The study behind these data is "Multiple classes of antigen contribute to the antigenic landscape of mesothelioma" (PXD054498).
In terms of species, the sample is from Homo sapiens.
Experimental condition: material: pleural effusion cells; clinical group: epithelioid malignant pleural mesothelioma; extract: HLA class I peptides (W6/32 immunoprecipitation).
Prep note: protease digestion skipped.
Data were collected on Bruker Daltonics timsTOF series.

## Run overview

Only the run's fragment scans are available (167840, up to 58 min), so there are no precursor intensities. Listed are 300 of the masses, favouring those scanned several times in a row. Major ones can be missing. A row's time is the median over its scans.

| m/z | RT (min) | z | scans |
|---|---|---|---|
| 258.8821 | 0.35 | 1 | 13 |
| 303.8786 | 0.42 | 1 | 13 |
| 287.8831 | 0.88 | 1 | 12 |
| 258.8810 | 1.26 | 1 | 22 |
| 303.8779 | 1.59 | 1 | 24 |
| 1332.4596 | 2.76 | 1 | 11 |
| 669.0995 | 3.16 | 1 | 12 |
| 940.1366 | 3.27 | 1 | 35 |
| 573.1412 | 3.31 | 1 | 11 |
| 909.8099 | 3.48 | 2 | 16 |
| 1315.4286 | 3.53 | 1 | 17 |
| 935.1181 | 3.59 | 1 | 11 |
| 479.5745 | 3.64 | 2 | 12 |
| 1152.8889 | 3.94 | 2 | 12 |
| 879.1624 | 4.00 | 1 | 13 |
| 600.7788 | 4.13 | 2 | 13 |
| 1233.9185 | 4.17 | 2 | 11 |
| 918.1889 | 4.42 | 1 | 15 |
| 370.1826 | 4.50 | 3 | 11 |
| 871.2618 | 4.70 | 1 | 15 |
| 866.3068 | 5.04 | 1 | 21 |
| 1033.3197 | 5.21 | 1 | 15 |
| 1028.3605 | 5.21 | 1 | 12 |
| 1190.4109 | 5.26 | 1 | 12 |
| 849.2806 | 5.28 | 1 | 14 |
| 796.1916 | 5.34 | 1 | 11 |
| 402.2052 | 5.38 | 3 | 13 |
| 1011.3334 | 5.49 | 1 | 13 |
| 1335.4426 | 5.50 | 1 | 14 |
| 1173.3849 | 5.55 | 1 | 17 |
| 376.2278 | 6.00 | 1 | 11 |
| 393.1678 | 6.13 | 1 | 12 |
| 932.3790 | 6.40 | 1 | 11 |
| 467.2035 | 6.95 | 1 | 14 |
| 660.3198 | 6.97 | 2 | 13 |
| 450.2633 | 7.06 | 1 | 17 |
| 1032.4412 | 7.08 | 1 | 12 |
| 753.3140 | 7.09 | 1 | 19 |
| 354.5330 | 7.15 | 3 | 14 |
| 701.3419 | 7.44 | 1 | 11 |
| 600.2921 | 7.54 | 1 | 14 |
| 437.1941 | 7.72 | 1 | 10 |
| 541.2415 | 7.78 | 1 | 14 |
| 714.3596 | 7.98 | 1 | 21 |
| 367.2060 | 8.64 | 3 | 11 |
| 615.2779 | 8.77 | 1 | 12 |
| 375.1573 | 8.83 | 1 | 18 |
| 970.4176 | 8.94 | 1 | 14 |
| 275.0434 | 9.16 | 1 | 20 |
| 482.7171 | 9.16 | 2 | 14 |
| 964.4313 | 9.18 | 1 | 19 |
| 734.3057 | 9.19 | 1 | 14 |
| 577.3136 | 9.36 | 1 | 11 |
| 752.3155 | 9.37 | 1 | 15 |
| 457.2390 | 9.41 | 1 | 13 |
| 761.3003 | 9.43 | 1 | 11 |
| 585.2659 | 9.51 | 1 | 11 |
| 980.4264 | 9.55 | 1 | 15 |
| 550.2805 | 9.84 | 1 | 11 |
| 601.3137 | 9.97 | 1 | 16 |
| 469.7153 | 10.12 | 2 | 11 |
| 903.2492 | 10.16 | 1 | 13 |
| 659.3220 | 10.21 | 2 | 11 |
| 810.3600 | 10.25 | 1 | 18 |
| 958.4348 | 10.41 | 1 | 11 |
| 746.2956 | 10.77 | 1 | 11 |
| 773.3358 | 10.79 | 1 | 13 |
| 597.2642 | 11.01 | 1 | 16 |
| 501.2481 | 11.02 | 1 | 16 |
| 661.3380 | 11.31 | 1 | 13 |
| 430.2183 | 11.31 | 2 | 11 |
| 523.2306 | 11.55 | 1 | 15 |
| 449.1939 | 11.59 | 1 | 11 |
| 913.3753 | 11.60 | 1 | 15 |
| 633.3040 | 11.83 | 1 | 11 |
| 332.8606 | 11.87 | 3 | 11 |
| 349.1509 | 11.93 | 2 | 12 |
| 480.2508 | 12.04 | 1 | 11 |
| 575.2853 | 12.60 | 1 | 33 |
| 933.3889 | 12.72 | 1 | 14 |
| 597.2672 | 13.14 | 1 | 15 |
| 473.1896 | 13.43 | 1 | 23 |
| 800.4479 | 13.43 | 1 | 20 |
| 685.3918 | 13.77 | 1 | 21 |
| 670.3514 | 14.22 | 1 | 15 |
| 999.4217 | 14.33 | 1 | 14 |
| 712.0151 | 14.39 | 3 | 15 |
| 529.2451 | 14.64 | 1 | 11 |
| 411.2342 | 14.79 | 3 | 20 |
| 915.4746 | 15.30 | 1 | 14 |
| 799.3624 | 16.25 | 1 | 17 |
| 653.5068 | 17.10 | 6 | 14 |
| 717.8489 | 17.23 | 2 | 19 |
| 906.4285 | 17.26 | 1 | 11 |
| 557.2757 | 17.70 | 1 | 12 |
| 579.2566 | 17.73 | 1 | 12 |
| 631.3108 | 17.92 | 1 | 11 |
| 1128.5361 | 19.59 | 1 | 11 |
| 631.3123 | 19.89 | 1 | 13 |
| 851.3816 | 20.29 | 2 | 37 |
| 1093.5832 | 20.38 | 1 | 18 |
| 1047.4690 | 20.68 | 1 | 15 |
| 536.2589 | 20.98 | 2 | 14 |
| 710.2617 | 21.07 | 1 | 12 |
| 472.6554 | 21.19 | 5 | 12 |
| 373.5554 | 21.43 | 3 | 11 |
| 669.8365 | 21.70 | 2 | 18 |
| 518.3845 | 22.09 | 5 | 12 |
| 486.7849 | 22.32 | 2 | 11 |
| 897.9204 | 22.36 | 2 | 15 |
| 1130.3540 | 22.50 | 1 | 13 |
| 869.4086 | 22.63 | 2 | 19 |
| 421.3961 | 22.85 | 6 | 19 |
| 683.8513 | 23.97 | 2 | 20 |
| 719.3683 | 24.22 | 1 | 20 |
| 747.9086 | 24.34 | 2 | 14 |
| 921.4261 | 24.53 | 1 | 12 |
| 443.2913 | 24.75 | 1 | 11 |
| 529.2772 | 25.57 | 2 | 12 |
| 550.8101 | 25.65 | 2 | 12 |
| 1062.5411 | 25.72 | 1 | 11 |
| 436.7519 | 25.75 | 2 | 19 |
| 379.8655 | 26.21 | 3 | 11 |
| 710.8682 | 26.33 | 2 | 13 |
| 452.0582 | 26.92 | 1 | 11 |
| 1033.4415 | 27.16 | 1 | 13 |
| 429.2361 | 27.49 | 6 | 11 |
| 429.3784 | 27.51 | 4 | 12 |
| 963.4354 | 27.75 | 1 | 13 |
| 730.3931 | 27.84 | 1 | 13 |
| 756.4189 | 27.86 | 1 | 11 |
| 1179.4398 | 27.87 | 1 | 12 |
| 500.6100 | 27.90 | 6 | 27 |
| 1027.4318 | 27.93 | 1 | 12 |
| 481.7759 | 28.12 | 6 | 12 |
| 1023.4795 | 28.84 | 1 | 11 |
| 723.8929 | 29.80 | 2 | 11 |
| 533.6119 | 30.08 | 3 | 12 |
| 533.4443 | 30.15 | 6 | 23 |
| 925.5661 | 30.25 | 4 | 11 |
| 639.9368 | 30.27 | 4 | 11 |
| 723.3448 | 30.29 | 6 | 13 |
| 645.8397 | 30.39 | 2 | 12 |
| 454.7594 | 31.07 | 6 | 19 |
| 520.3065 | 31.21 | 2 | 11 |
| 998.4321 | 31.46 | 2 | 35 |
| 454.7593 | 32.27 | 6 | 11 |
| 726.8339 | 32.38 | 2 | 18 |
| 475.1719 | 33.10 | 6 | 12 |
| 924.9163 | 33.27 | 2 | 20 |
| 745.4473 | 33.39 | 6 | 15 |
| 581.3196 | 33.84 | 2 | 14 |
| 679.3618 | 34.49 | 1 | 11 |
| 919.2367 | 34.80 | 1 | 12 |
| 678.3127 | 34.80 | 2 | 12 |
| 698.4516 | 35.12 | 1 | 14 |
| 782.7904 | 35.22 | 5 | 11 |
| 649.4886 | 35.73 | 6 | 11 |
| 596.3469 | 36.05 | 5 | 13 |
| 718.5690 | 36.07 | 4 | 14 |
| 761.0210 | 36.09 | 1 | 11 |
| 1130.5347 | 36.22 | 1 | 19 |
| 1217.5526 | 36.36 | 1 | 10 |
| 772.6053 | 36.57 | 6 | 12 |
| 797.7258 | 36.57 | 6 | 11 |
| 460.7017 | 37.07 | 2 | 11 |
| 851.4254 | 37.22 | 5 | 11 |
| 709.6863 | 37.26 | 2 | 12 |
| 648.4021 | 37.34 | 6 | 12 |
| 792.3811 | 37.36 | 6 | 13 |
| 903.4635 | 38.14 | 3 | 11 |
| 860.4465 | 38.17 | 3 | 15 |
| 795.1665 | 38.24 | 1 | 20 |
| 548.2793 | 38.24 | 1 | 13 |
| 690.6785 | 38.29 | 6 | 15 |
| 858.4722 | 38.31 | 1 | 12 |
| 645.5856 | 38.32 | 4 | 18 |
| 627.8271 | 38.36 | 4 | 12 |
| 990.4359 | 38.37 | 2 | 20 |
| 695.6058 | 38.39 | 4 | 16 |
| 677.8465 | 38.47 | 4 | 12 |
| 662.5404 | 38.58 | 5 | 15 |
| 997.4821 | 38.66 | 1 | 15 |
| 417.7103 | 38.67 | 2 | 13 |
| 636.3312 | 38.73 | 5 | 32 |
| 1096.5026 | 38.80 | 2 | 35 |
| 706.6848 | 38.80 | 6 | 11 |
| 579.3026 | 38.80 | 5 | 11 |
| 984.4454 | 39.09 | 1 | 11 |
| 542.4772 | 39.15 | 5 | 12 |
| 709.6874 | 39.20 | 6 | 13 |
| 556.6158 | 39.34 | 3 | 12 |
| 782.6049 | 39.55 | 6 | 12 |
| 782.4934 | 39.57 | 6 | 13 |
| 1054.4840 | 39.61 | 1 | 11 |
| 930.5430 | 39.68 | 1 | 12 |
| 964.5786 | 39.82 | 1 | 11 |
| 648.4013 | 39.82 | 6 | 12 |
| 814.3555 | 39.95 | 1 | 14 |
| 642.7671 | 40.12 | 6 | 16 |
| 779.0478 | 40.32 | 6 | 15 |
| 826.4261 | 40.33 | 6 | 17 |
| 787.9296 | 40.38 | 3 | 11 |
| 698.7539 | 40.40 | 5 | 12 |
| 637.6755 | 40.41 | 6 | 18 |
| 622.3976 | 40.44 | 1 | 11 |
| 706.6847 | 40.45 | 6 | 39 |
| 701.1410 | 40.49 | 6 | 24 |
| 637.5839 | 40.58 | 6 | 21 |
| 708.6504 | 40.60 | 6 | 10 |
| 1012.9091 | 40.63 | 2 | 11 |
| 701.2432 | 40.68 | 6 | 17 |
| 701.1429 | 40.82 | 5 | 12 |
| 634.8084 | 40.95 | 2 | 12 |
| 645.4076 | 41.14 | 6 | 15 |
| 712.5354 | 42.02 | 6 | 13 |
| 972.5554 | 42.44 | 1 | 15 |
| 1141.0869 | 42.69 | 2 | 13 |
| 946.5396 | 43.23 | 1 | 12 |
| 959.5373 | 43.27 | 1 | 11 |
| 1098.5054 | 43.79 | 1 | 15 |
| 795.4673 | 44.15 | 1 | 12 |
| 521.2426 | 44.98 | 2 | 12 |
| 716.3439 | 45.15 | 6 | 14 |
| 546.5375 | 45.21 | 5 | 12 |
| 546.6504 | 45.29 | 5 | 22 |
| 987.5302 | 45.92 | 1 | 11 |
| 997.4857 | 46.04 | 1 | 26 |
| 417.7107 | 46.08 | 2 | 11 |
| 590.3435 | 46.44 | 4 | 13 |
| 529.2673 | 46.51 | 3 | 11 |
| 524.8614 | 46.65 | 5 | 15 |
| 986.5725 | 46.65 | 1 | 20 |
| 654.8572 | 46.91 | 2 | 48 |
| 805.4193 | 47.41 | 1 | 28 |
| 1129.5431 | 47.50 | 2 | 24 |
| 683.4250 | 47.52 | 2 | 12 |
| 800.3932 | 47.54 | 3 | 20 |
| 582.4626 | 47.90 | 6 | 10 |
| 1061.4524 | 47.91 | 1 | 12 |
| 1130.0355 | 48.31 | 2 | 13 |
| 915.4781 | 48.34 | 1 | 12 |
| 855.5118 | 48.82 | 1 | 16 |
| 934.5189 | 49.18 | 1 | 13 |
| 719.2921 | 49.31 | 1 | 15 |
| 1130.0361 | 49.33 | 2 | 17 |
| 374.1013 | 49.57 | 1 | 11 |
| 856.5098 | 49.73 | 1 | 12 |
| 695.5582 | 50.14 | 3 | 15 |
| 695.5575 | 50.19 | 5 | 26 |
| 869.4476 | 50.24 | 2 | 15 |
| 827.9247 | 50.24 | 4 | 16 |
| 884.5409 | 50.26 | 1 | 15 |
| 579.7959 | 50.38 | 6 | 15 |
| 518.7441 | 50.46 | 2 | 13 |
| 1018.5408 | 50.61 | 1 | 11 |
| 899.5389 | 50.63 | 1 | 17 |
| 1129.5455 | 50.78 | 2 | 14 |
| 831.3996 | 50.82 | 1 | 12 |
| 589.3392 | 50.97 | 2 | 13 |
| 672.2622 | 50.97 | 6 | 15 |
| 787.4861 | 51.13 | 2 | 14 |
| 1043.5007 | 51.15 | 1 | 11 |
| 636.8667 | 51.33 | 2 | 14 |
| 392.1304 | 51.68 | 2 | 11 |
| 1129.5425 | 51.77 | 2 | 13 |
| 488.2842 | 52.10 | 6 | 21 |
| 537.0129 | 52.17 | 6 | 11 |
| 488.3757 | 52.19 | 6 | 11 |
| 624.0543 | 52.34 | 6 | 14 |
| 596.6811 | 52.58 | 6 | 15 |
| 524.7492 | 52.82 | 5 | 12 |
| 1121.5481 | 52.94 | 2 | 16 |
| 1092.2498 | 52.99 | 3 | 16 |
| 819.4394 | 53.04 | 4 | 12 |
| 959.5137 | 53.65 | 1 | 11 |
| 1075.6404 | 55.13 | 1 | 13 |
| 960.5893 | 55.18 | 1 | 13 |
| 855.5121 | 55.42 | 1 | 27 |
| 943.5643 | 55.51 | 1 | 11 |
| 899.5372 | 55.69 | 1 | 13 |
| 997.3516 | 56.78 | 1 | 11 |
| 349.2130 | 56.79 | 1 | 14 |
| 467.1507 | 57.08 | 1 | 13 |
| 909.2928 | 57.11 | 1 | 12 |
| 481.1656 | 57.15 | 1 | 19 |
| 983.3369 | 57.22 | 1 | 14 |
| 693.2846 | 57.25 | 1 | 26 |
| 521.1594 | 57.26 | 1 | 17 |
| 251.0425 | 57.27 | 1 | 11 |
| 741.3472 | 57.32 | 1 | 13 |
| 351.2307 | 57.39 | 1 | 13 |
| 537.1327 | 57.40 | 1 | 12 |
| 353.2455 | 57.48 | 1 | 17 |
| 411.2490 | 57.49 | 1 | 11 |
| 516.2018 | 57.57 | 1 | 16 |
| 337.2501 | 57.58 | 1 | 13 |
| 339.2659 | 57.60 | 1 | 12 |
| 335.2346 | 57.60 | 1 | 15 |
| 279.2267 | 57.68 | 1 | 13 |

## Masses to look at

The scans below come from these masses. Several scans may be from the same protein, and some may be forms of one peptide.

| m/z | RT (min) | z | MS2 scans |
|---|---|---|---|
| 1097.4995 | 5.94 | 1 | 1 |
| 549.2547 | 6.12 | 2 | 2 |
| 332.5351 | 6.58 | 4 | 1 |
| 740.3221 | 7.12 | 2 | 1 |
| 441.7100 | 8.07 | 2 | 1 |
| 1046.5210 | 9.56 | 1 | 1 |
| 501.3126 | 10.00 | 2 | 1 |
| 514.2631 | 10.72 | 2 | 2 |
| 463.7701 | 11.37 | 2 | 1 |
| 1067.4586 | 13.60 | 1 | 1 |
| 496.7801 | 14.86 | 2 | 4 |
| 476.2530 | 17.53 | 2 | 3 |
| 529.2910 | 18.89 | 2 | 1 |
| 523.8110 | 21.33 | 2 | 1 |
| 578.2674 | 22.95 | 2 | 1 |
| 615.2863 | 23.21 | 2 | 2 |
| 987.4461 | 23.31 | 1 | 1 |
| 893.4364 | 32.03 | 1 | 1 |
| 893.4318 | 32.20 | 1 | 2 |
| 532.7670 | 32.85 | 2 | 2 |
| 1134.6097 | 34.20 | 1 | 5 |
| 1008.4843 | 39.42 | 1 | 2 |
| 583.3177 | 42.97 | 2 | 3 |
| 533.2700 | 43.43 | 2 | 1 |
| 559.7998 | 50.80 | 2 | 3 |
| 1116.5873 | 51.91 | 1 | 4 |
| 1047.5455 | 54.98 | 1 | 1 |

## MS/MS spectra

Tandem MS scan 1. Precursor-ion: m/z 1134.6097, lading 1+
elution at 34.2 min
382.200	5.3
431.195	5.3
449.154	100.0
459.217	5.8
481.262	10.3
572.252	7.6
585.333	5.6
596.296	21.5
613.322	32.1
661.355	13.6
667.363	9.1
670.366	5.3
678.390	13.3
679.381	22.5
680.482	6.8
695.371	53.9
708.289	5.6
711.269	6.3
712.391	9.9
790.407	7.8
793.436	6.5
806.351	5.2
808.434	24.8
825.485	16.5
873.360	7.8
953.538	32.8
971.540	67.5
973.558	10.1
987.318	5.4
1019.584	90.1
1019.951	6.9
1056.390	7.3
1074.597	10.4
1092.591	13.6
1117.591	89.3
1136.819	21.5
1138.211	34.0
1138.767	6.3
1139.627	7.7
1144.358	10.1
Candidate sequences:
1) DVIERVIQY: secure, 99%
Peak identities: 1019.584 y8, 1117.591 precursor-NH3, 695.371 b6-NH3, 953.538 b8, 613.322 b5, 808.434 b7-NH3, 596.296 b5-NH3, 825.485 b7, 661.355 y5-NH3, 678.390 y5, 712.391 b6, 790.407 y6-NH3, 585.333 a5

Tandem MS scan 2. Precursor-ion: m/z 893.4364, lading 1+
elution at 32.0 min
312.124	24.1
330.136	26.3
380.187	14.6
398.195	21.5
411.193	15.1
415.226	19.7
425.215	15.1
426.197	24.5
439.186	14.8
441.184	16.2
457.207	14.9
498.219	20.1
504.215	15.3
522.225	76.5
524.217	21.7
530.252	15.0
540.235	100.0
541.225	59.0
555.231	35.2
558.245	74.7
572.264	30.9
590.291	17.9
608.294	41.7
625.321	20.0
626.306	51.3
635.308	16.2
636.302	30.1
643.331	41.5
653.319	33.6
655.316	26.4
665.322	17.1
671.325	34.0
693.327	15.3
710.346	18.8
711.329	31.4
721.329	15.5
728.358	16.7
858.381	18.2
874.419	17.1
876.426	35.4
Candidate sequences:
1) EVGGNTLGF: secure, 99%
Peak identities: 540.235 b6-H2O, 558.245 b6, 541.225 b6-NH3, 608.294 y6, 643.331 a7, 876.426 precursor-NH3, 671.325 b7, 653.319 b7-H2O, 711.329 b8-NH3, 330.136 int GGNT, 710.346 b8-H2O, 590.291 y6-H2O, 665.322 y7, 728.358 b8, 530.252 a6, 457.207 b5, 439.186 b5-H2O

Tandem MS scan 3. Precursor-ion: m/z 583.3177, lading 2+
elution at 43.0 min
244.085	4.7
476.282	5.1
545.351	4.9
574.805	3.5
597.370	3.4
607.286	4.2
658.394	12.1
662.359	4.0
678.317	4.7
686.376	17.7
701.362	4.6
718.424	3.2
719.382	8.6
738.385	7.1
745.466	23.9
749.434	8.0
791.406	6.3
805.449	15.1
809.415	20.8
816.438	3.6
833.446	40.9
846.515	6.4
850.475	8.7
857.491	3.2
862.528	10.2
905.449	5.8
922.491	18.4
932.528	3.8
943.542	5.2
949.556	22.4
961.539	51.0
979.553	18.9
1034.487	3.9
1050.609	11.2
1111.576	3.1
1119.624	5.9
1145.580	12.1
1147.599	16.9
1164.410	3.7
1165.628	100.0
Candidate sequences:
1) DTSLRIFKW: secure, 99%
Peak identities: 1165.628 precursor, 961.539 b8, 833.446 b7, 949.556 y7, 686.376 b6, 805.449 a7, 1050.609 y8, 862.528 y6, 749.434 y5, 943.542 b8-H2O, 545.351 int RIFK, 932.528 y7-NH3, 816.438 b7-NH3, 574.805 precursor-NH3 2+

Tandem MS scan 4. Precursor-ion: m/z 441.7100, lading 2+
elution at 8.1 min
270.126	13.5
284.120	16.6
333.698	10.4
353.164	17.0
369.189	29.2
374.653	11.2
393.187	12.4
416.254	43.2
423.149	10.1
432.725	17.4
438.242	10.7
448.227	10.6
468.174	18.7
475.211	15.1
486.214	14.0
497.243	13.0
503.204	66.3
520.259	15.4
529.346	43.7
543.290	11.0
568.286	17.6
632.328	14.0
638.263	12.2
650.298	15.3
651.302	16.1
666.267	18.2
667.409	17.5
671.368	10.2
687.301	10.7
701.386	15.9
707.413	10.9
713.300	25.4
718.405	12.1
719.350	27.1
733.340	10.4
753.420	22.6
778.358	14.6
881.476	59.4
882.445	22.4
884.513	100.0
Candidate sequences: unknown

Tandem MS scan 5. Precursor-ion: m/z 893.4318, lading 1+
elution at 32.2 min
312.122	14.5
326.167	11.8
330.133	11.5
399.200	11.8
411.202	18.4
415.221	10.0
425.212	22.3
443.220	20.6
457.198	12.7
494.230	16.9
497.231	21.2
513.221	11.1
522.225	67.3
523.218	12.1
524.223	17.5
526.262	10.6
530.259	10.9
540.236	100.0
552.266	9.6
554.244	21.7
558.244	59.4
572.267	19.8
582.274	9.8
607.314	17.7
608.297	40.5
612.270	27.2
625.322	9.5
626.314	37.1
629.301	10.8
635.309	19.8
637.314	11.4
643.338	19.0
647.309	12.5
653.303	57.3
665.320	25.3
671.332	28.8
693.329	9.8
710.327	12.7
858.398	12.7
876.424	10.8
Same precursor as scan 2 and at about the same time. The peaks in common include that scan's b5, b6, b7, y6 and y7.
Candidate sequences:
1) EVGGNTLGF: secure, 99%
Peak identities: 540.236 b6-H2O, 558.244 b6, 608.297 y6, 671.332 b7, 665.320 y7, 643.338 a7, 710.327 b8-H2O, 457.198 b5, 647.309 y7-H2O, 330.133 int GGNT, 530.259 a6

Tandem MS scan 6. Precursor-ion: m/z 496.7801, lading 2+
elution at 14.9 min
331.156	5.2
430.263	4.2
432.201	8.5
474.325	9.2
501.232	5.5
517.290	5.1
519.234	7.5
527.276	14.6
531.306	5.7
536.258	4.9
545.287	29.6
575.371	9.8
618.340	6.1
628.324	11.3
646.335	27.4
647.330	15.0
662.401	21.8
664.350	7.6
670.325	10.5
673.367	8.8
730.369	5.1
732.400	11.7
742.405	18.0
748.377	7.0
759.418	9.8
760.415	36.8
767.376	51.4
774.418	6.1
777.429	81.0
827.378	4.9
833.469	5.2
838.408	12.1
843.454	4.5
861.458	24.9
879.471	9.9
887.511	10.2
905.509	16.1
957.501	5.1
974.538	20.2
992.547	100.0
Candidate sequences:
1) SKDSTKLTL: secure, 99%
Peak identities: 992.547 precursor, 777.429 y7, 760.415 b7, 861.458 b8, 662.401 y6, 742.405 b7-H2O, 905.509 y8, 647.330 b6, 887.511 y8-H2O, 575.371 y5, 759.418 y7-H2O, 474.325 y4, 432.201 int KDST, 519.234 b5, 501.232 b5-H2O, 833.469 a8, 331.156 b3, 843.454 b8-H2O, 430.263 int STKL

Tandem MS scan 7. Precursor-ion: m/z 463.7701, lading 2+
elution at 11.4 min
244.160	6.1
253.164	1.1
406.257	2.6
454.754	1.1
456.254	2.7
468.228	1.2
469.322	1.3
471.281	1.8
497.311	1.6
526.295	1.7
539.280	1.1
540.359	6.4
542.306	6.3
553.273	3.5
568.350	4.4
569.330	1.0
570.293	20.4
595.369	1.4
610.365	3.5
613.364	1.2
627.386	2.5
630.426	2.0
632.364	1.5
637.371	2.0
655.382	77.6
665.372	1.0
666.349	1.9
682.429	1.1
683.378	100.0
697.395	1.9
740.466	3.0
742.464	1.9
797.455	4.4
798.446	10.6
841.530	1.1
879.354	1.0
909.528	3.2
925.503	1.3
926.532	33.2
Candidate sequences:
1) DAIRGGLPK: secure, 99%
Peak identities: 683.378 b7, 655.382 a7, 926.532 precursor, 570.293 b6, 542.306 a6, 244.160 y2, 610.365 y6-NH3, 553.273 b6-NH3, 740.466 y7, 456.254 b4, 406.257 y8 2+, 627.386 y6, 666.349 b7-NH3, 471.281 y5, 454.754 precursor-H2O 2+, 665.372 b7-H2O

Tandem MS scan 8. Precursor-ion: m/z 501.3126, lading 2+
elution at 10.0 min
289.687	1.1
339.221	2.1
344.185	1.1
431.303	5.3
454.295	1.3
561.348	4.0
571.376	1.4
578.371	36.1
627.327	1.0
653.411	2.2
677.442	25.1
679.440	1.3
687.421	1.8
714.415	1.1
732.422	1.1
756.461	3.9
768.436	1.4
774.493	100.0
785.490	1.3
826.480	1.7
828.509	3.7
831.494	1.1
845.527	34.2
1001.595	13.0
Candidate sequences:
1) GVAPVFKKR: secure, 99%
Peak identities: 774.493 y6, 578.371 y4, 845.527 y7, 677.442 y5, 431.303 y3, 561.348 y4-NH3, 828.509 y7-NH3, 339.221 y5 2+, 289.687 y4 2+

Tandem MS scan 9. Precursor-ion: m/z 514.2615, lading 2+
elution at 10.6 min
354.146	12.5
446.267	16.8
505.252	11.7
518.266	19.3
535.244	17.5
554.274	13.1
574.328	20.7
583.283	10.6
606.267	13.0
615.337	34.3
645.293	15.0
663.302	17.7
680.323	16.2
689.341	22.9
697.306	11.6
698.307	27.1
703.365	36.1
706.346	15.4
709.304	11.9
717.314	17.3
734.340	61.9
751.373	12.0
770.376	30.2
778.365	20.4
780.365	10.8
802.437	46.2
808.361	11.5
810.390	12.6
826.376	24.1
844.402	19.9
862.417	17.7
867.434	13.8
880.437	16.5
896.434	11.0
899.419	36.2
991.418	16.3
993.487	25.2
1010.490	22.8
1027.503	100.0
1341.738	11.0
Candidate sequences:
1) KENYAGAKF: secure, 99%
Peak identities: 1027.503 precursor, 734.340 b7, 899.419 y8, 770.376 y7, 663.302 b6, 535.244 b4, 717.314 b7-NH3, 706.346 a7, 645.293 b6-H2O, 505.252 precursor-H2O 2+

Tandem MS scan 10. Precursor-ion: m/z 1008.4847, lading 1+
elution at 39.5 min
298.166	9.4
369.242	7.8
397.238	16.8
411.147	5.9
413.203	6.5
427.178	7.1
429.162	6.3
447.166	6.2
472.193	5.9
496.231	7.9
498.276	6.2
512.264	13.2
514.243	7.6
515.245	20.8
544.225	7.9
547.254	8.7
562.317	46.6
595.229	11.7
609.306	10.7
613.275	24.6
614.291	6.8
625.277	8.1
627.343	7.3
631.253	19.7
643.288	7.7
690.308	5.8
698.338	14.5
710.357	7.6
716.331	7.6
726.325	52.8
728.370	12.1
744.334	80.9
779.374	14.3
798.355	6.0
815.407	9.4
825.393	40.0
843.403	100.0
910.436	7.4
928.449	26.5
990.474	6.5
Candidate sequences:
1) TETDPSLVF: secure, 99%
Peak identities: 843.403 b8, 744.334 b7, 726.325 b7-H2O, 562.317 y5, 825.393 b8-H2O, 631.253 b6, 397.238 int PSLV, 815.407 a8, 544.225 b5, 716.331 a7, 413.203 int DPSL, 990.474 precursor-H2O, 429.162 b4-H2O, 447.166 b4

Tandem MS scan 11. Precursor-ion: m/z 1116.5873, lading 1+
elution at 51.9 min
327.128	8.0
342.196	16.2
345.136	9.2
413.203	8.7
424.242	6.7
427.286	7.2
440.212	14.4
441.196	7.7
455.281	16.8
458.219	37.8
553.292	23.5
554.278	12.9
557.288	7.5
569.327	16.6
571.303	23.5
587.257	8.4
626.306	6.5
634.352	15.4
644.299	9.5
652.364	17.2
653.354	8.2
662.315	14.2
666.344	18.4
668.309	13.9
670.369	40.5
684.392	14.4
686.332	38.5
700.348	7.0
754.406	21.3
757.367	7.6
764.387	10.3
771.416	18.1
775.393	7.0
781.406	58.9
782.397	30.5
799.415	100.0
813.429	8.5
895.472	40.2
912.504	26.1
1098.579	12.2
Candidate sequences:
1) EVIINTEIW: probable, 95%
Peak identities: 799.415 b7, 781.406 b7-H2O, 670.369 b6, 895.472 b8-NH3, 458.219 int INTE, 782.397 b7-NH3, 912.504 b8, 771.416 a7, 652.364 b6-H2O, 455.281 b4, 569.327 b5, 342.196 b3, 662.315 y5, 1098.579 precursor-H2O, 644.299 y5-H2O, 345.136 int NTE, 653.354 b6-NH3, 327.128 int NTE-H2O, 757.367 y6-H2O, 427.286 a4, 775.393 y6

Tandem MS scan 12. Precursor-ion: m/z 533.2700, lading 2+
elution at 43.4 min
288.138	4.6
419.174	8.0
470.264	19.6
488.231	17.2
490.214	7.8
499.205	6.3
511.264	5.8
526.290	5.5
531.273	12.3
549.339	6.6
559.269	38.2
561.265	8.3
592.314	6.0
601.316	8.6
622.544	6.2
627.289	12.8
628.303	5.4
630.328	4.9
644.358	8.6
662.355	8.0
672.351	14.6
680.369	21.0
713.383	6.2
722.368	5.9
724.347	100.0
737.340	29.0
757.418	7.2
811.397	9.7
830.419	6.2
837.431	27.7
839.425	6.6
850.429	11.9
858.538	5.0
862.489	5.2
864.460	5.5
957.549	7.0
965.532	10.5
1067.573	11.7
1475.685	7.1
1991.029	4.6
Candidate sequences:
1) EVLPKMMAF: secure, 99%
Peak identities: 724.347 y6, 559.269 int PKMMA, 837.431 y7, 680.369 b6-H2O, 488.231 int PKMM, 627.289 y5, 811.397 b7-H2O, 549.339 b5-H2O, 499.205 y4, 628.303 y5 13C

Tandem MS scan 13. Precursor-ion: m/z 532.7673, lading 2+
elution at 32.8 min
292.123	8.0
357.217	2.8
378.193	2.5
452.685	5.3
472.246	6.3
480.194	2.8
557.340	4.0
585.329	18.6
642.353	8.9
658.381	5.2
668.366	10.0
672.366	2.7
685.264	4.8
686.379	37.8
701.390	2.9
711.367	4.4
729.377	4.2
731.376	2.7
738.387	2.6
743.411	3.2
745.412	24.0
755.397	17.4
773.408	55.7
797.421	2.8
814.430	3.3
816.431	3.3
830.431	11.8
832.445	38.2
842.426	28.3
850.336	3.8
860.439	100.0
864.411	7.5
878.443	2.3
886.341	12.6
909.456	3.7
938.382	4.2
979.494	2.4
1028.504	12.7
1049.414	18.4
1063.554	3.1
Candidate sequences:
1) SLRDITSSW: secure, 99%
Peak identities: 860.439 b8, 773.408 b7, 832.445 a8, 686.379 b6, 842.426 b8-H2O, 745.412 a7, 585.329 b5, 755.397 b7-H2O, 668.366 b6-H2O, 292.123 y2, 864.411 y7, 472.246 b4, 658.381 a6, 557.340 a5, 357.217 b3

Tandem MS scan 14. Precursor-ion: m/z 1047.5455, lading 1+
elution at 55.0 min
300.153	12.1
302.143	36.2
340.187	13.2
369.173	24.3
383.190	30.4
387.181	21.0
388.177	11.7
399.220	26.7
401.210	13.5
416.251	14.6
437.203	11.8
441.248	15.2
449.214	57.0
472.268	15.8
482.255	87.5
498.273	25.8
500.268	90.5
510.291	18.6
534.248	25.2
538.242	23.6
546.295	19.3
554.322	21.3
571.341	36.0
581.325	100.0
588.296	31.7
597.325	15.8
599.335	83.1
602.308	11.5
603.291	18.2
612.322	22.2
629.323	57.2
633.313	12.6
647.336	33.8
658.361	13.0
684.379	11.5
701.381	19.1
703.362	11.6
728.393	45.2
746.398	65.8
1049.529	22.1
Candidate sequences:
1) TVADLVFPW: secure, 99%
Peak identities: 581.325 b6-H2O, 500.268 b5, 482.255 b5-H2O, 599.335 b6, 746.398 b7, 449.214 y3, 728.393 b7-H2O, 302.143 y2, 571.341 a6, 399.220 int VADL, 369.173 b4-H2O, 387.181 b4, 472.268 a5, 300.153 int ADL

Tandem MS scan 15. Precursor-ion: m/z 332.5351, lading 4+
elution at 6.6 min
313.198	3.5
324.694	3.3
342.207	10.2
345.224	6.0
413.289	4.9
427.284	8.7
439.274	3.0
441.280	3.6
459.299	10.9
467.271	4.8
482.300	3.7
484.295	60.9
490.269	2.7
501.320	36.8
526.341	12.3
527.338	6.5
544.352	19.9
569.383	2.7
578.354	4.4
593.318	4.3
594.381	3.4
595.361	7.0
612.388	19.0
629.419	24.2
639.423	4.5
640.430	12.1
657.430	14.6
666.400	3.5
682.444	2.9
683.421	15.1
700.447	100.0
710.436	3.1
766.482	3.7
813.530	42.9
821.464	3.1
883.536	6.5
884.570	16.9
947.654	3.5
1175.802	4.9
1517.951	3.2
Candidate sequences: no peptide assigned

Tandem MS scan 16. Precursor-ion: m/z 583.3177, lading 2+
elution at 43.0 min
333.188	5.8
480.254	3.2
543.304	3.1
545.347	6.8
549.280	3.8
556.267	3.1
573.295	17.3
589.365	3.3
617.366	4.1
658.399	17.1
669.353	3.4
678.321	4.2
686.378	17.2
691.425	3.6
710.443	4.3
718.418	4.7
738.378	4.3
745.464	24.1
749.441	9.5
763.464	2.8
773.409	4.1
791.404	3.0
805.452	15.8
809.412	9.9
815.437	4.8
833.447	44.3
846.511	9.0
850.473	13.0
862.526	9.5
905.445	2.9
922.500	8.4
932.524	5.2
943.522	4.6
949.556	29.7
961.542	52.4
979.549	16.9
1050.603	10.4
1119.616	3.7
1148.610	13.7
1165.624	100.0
The same precursor as scan 3 and at about the same time. Recurring here: scan 3's b6, b7, b8, y5, y6, y7 and y8.
Candidate sequences:
1) DTSLRIFKW: secure, 99%
Peak identities: 1165.624 precursor, 961.542 b8, 833.447 b7, 949.556 y7, 573.295 b5, 686.378 b6, 805.452 a7, 1050.603 y8, 749.441 y5, 862.526 y6, 545.347 int RIFK, 333.188 y2, 932.524 y7-NH3, 815.437 b7-H2O, 943.522 b8-H2O, 669.353 b6-NH3, 480.254 y3, 556.267 b5-NH3

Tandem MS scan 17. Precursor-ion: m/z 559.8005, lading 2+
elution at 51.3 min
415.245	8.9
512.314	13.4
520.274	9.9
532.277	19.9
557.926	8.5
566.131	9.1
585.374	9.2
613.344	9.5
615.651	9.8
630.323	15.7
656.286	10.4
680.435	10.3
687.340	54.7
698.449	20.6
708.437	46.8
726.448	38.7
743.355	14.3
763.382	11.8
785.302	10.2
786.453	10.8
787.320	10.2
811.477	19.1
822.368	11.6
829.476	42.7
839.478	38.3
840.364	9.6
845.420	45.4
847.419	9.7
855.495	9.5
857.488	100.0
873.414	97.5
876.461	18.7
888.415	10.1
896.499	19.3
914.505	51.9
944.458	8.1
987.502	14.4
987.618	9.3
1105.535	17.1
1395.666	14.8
Candidate sequences:
1) ELIRTIMGW: secure, 99%
Peak identities: 857.488 b7, 914.505 b8, 708.437 b6-H2O, 726.448 b6, 839.478 b7-H2O, 698.449 a6, 896.499 b8-H2O, 876.461 y7, 512.314 b4, 763.382 y6, 613.344 b5, 585.374 a5

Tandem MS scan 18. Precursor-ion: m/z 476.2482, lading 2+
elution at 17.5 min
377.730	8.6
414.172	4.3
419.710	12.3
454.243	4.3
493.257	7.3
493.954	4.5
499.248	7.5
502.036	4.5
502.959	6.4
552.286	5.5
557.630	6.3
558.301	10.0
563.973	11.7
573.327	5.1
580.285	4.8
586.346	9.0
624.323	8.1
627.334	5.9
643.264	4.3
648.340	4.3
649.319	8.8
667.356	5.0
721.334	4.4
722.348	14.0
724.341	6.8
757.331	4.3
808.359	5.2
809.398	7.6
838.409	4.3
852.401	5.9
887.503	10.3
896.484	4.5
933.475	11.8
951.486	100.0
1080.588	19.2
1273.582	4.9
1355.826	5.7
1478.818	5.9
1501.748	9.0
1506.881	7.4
Candidate sequences: unknown

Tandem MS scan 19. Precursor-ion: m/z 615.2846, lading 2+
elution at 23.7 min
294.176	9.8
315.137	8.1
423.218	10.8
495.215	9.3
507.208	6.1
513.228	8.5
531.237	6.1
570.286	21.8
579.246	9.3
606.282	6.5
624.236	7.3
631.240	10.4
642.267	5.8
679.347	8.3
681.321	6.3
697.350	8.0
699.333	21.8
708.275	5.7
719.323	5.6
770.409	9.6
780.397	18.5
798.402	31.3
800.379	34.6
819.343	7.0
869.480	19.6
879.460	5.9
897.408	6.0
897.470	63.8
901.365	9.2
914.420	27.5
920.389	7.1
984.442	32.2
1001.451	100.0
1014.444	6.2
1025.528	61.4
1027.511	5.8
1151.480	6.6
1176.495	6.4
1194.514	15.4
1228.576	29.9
Candidate sequences:
1) EVSNTEFEKF: secure, 99%
Peak identities: 1001.451 y8, 800.379 y6, 984.442 y8-NH3, 914.420 y7, 570.286 y4, 699.333 y5, 423.218 y3, 294.176 y2, 513.228 b5-H2O, 606.282 precursor-H2O 2+, 681.321 y5-H2O, 531.237 b5, 507.208 int TEFE, 897.408 y7-NH3, 642.267 b6-H2O

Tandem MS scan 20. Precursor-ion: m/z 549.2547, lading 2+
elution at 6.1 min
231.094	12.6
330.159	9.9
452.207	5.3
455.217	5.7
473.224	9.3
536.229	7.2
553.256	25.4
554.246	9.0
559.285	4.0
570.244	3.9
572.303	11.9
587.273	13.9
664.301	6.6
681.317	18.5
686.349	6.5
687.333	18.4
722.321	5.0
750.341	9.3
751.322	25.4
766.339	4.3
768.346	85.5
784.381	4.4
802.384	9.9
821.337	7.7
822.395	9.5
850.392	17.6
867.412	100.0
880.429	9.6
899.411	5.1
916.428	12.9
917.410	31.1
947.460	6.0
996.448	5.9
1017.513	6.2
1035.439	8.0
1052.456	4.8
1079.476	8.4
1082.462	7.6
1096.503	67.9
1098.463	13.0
Candidate sequences:
1) TEVSQKENY: secure, 99%
Peak identities: 867.412 y7, 768.346 y6, 751.322 y6-NH3, 553.256 y4, 681.317 y5, 850.392 y7-NH3, 916.428 b8, 231.094 b2, 330.159 b3, 802.384 b7, 473.224 int SQKE, 750.341 y6-H2O, 536.229 y4-NH3, 996.448 y8, 899.411 b8-NH3, 784.381 b7-H2O

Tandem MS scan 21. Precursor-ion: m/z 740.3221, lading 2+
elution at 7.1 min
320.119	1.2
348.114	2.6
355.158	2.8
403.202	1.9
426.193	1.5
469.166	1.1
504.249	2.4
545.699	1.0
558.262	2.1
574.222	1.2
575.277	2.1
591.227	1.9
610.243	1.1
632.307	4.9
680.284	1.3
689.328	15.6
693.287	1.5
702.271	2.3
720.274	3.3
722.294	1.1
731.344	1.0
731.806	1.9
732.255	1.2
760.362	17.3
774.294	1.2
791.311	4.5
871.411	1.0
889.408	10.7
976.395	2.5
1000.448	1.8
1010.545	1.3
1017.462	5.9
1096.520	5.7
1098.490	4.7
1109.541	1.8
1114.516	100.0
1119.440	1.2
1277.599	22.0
Candidate sequences:
1) DSYPQEAGGATGGNR: secure, 99%
Peak identities: 1114.516 y12, 760.362 y9, 689.328 y8, 889.408 y10, 1017.462 y11, 632.307 y7, 791.311 b7, 720.274 b6, 355.158 int PQE, 348.114 b3-H2O, 976.395 b10, 504.249 y5, 702.271 b6-H2O, 558.262 y6-NH3, 731.806 precursor-NH3 2+, 403.202 y4, 1000.448 y11-NH3, 426.193 int PQEA, 774.294 b7-NH3

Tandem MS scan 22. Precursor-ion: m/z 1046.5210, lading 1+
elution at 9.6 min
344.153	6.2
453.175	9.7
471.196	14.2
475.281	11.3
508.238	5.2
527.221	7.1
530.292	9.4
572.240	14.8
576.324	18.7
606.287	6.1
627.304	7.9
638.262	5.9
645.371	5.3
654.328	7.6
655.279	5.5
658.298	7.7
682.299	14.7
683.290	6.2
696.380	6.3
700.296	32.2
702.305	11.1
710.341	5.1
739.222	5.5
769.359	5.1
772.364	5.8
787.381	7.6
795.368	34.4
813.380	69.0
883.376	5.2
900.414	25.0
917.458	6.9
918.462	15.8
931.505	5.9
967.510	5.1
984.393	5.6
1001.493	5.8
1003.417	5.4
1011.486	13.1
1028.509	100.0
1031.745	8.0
Candidate sequences:
1) EGFHTQISK: secure, 99%
Peak identities: 1028.509 precursor-H2O, 813.380 b7, 795.368 b7-H2O, 700.296 b6, 900.414 b8, 576.324 y5, 572.240 b5, 682.299 b6-H2O, 471.196 b4, 475.281 y4, 453.175 b4-H2O, 917.458 y8, 883.376 b8-NH3

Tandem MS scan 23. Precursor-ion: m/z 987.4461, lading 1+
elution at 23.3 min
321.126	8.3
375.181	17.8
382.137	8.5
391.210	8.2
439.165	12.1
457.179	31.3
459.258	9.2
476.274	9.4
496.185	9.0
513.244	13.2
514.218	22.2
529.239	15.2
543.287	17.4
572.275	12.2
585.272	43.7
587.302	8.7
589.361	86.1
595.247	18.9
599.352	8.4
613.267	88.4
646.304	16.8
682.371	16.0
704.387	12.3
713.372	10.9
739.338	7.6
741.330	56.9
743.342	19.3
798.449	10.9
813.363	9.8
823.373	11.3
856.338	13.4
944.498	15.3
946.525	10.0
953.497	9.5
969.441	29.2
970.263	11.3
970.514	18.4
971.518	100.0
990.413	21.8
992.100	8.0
Candidate sequences:
1) GHFDGVQDL: secure, 99%
Peak identities: 613.267 b6, 741.330 b7, 585.272 a6, 457.179 b4, 969.441 precursor-H2O, 514.218 b5, 595.247 b6-H2O, 375.181 y3, 646.304 y6, 856.338 b8, 513.244 y5-H2O, 439.165 b4-H2O, 496.185 b5-H2O

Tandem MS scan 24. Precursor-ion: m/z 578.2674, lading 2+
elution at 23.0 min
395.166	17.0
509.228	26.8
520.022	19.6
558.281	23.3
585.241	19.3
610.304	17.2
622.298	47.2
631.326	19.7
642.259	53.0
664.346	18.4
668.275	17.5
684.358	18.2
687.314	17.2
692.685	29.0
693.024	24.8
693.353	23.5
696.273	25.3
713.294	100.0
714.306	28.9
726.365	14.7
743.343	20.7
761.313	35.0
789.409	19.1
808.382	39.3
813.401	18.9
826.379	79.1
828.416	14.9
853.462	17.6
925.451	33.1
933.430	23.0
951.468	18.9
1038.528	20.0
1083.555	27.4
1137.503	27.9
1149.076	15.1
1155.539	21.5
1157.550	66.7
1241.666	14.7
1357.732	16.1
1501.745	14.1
Candidate sequences:
1) ETVLAGHENW: secure, 99%
Peak identities: 713.294 y6, 826.379 y7, 642.259 y5, 808.382 y7-H2O, 925.451 y8, 714.306 y6 13C, 696.273 y6-NH3, 933.430 b9-H2O, 1155.539 precursor, 585.241 y4, 395.166 int AGHE

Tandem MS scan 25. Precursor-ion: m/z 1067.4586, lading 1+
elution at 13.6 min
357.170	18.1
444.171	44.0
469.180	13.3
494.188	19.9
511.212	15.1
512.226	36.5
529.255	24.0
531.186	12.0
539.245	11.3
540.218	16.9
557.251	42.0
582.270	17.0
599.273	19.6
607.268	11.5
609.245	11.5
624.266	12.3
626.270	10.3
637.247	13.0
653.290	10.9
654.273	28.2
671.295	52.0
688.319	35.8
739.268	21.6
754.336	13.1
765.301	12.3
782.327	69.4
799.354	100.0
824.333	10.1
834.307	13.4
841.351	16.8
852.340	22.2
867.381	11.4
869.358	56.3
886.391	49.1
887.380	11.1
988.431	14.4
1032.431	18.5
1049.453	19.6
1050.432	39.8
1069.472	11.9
Candidate sequences:
1) AENELNQSY: secure, 99%
Peak identities: 799.354 b7, 782.327 b7-NH3, 869.358 b8-NH3, 671.295 b6, 886.391 b8, 444.171 b4, 557.251 b5, 1050.432 precursor-NH3, 654.273 b6-NH3, 529.255 a5, 494.188 y4-NH3, 1049.453 precursor-H2O, 357.170 int NEL, 511.212 y4, 607.268 y5-NH3, 867.381 y7, 539.245 b5-H2O, 887.380 b8 13C, 653.290 b6-H2O

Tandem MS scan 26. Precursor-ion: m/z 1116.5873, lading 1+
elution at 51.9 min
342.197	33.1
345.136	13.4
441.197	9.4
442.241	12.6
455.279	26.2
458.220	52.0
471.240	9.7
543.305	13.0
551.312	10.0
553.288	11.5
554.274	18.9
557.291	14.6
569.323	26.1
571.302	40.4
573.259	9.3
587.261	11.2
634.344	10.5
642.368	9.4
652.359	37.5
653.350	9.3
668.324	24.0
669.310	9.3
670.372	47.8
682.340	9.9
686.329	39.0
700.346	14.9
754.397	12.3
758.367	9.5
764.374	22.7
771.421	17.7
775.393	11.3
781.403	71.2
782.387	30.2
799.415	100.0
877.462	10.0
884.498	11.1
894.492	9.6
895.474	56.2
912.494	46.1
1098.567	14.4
Same precursor as scan 11 and at about the same time. The peaks in common include scan 11's b3, b4, b5, b6, b7, b8 and y6.
Candidate sequences:
1) EVIINTEIW: secure, 99%
Peak identities: 799.415 b7, 781.403 b7-H2O, 895.474 b8-NH3, 458.220 int INTE, 670.372 b6, 912.494 b8, 652.359 b6-H2O, 342.197 b3, 782.387 b7-NH3, 455.279 b4, 569.323 b5, 771.421 a7, 1098.567 precursor-H2O, 345.136 int NTE, 775.393 y6, 884.498 a8, 551.312 b5-H2O, 894.492 b8-H2O, 758.367 y6-NH3, 642.368 a6, 653.350 b6-NH3

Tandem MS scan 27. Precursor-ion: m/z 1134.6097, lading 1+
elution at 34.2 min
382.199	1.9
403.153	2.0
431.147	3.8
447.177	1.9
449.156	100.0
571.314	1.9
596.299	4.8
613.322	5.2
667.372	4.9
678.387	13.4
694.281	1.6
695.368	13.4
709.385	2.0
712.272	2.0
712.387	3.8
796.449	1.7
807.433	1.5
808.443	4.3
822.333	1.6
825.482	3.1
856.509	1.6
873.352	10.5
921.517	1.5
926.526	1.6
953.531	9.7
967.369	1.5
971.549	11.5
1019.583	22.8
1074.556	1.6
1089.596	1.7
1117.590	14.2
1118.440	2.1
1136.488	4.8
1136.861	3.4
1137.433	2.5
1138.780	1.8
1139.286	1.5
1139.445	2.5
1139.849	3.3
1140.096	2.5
The same precursor as scan 1 and at about the same time. Recurring here: scan 1's b5, b6, b7, b8, y5 and y8.
Candidate sequences:
1) DVIERVIQY: secure, 99%
Peak identities: 1019.583 y8, 1117.590 precursor-NH3, 695.368 b6-NH3, 678.387 y5, 953.531 b8, 613.322 b5, 596.299 b5-NH3, 808.443 b7-NH3, 712.387 b6, 825.482 b7, 807.433 y6

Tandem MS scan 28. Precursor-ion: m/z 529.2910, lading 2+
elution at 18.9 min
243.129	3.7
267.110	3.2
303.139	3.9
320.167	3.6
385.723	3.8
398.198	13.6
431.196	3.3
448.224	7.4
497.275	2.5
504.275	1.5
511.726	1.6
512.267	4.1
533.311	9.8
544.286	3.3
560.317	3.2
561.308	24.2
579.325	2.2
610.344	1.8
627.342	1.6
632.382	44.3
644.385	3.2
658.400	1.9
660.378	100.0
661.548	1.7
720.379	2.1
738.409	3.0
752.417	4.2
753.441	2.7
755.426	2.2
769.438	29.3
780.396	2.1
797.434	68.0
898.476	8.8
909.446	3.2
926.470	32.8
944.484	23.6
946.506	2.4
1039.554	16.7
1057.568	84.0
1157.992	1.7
Candidate sequences:
1) YRQLVHEL: secure, 99%
Peak identities: 660.378 b5, 1057.568 precursor, 797.434 b6, 632.382 a5, 926.470 b7, 769.438 a6, 561.308 b4, 398.198 y3, 533.311 a4, 898.476 a7, 448.224 b3, 303.139 b2-NH3, 243.129 y2-H2O, 320.167 b2, 431.196 b3-NH3, 544.286 b4-NH3, 267.110 int HE, 909.446 b7-NH3, 738.409 y6, 497.275 y4, 780.396 b6-NH3, 610.344 y5

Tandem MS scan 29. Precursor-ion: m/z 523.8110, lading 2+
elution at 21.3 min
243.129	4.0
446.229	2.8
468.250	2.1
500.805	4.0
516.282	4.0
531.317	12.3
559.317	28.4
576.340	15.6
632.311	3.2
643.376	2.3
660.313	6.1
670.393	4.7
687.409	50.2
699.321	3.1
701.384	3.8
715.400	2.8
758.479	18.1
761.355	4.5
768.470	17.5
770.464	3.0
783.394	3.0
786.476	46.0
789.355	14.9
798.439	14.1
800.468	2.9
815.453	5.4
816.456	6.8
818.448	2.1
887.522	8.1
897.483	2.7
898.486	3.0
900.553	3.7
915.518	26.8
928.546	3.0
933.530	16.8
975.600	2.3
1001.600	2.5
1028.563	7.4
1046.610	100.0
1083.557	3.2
Candidate sequences:
1) TRSTLKVEL: probable, 90%
Peak identities: 1046.610 precursor, 687.409 b6, 786.476 b7, 559.317 b5, 915.518 b8, 758.479 a7, 768.470 b7-H2O, 531.317 a5, 887.522 a8, 243.129 y2-H2O, 898.486 b8-NH3, 928.546 y8-NH3, 446.229 b4

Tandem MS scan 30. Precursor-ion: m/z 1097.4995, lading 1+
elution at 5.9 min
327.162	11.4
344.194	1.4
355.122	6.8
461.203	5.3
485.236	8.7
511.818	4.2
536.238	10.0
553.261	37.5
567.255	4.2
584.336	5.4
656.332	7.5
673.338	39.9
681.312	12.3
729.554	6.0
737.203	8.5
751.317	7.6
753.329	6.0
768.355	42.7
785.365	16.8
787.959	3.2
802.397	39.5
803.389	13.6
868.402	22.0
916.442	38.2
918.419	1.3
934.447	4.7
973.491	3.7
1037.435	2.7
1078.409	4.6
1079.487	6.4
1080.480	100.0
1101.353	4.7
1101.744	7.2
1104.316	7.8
The same neutral mass as scan 20, at another charge and at about the same time. The peaks in common include scan 20's b7, b8, y4, y5 and y6.
Candidate sequences:
1) TEVSQKENY: secure, 99%
Peak identities: 1080.480 precursor-NH3, 768.355 y6, 673.338 b6, 802.397 b7, 916.442 b8, 553.261 y4, 785.365 b7-NH3, 803.389 b7 13C, 681.312 y5, 536.238 y4-NH3, 751.317 y6-NH3, 656.332 b6-NH3, 1079.487 precursor-H2O, 344.194 int SQK

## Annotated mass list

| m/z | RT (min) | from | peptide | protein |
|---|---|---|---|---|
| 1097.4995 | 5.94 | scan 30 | TEVSQKENY | PNRC1 |
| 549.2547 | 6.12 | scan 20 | TEVSQKENY | PNRC1 |
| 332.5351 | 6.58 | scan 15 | unknown | - |
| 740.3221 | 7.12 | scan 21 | DSYPQEAGGATGGNR | NIPBL |
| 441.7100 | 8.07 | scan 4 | unknown | - |
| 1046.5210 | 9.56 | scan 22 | EGFHTQISK | PSME1 |
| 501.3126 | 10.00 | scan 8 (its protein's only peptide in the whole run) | GVAPVFKKR | WBP4 (rests on one peptide) |
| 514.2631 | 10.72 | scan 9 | KENYAGAKF | PNRC1 |
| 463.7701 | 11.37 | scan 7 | DAIRGGLPK | RANGAP1 |
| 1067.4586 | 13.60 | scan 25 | AENELNQSY | IPO8 |
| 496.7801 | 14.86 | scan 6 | SKDSTKLTL | NIPBL |
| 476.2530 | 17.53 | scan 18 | unknown | - |
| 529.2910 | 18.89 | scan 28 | YRQLVHEL | PSME1 |
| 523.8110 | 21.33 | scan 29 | TRSTLKVEL | - |
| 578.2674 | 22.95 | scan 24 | ETVLAGHENW | ELP2 |
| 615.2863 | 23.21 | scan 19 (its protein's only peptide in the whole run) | EVSNTEFEKF | SUMF1 (rests on one peptide) |
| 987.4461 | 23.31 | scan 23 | GHFDGVQDL | ELP2 |
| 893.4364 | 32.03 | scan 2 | EVGGNTLGF | ELP2 |
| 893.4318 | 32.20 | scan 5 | EVGGNTLGF | ELP2 |
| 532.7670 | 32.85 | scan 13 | SLRDITSSW | HGSNAT |
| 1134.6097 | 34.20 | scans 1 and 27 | DVIERVIQY | NIPBL |
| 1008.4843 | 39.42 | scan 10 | TETDPSLVF | NIPBL |
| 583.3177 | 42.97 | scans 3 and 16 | DTSLRIFKW | BCL7C (or a close relative) |
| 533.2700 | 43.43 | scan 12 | EVLPKMMAF | IPO8 |
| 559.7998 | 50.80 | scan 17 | ELIRTIMGW | BAX |
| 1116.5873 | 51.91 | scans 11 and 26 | EVIINTEIW | DCAF1 |
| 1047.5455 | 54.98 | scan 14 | TVADLVFPW | HGSNAT |

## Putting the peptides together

- Scans 1, 6, 10, 21 and 27: 4 peptides of Nipped-B-like protein (NIPBL, Q6KC79). These scans cover residues 352-360, 508-522, 1331-1339 and 1663-1671 of its 2804 residues.
- Scans 2, 5, 23 and 24: 3 peptides of Elongator complex protein 2 (ELP2, Q6IA86). These scans cover residues 276-285, 336-344 and 386-394 of its 826 residues.
- Scans 9, 20 and 30: 2 peptides of Proline-rich nuclear receptor coactivator 1 (PNRC1, Q12796). These scans cover residues 271-284 of its 327 residues.
- Scans 12 and 25: 2 peptides of Importin-8 (IPO8, O15397). These scans cover residues 22-30 and 407-415 of its 1037 residues.
- Scans 13 and 14: 2 peptides of Heparan-alpha-glucosaminide N-acetyltransferase (HGSNAT, Q68CP4). These scans cover residues 304-312 and 410-418 of its 663 residues.
- Scans 22 and 28: 2 peptides of Proteasome activator complex subunit 1 (PSME1, Q06323). These scans cover residues 168-176 and 197-204 of its 249 residues.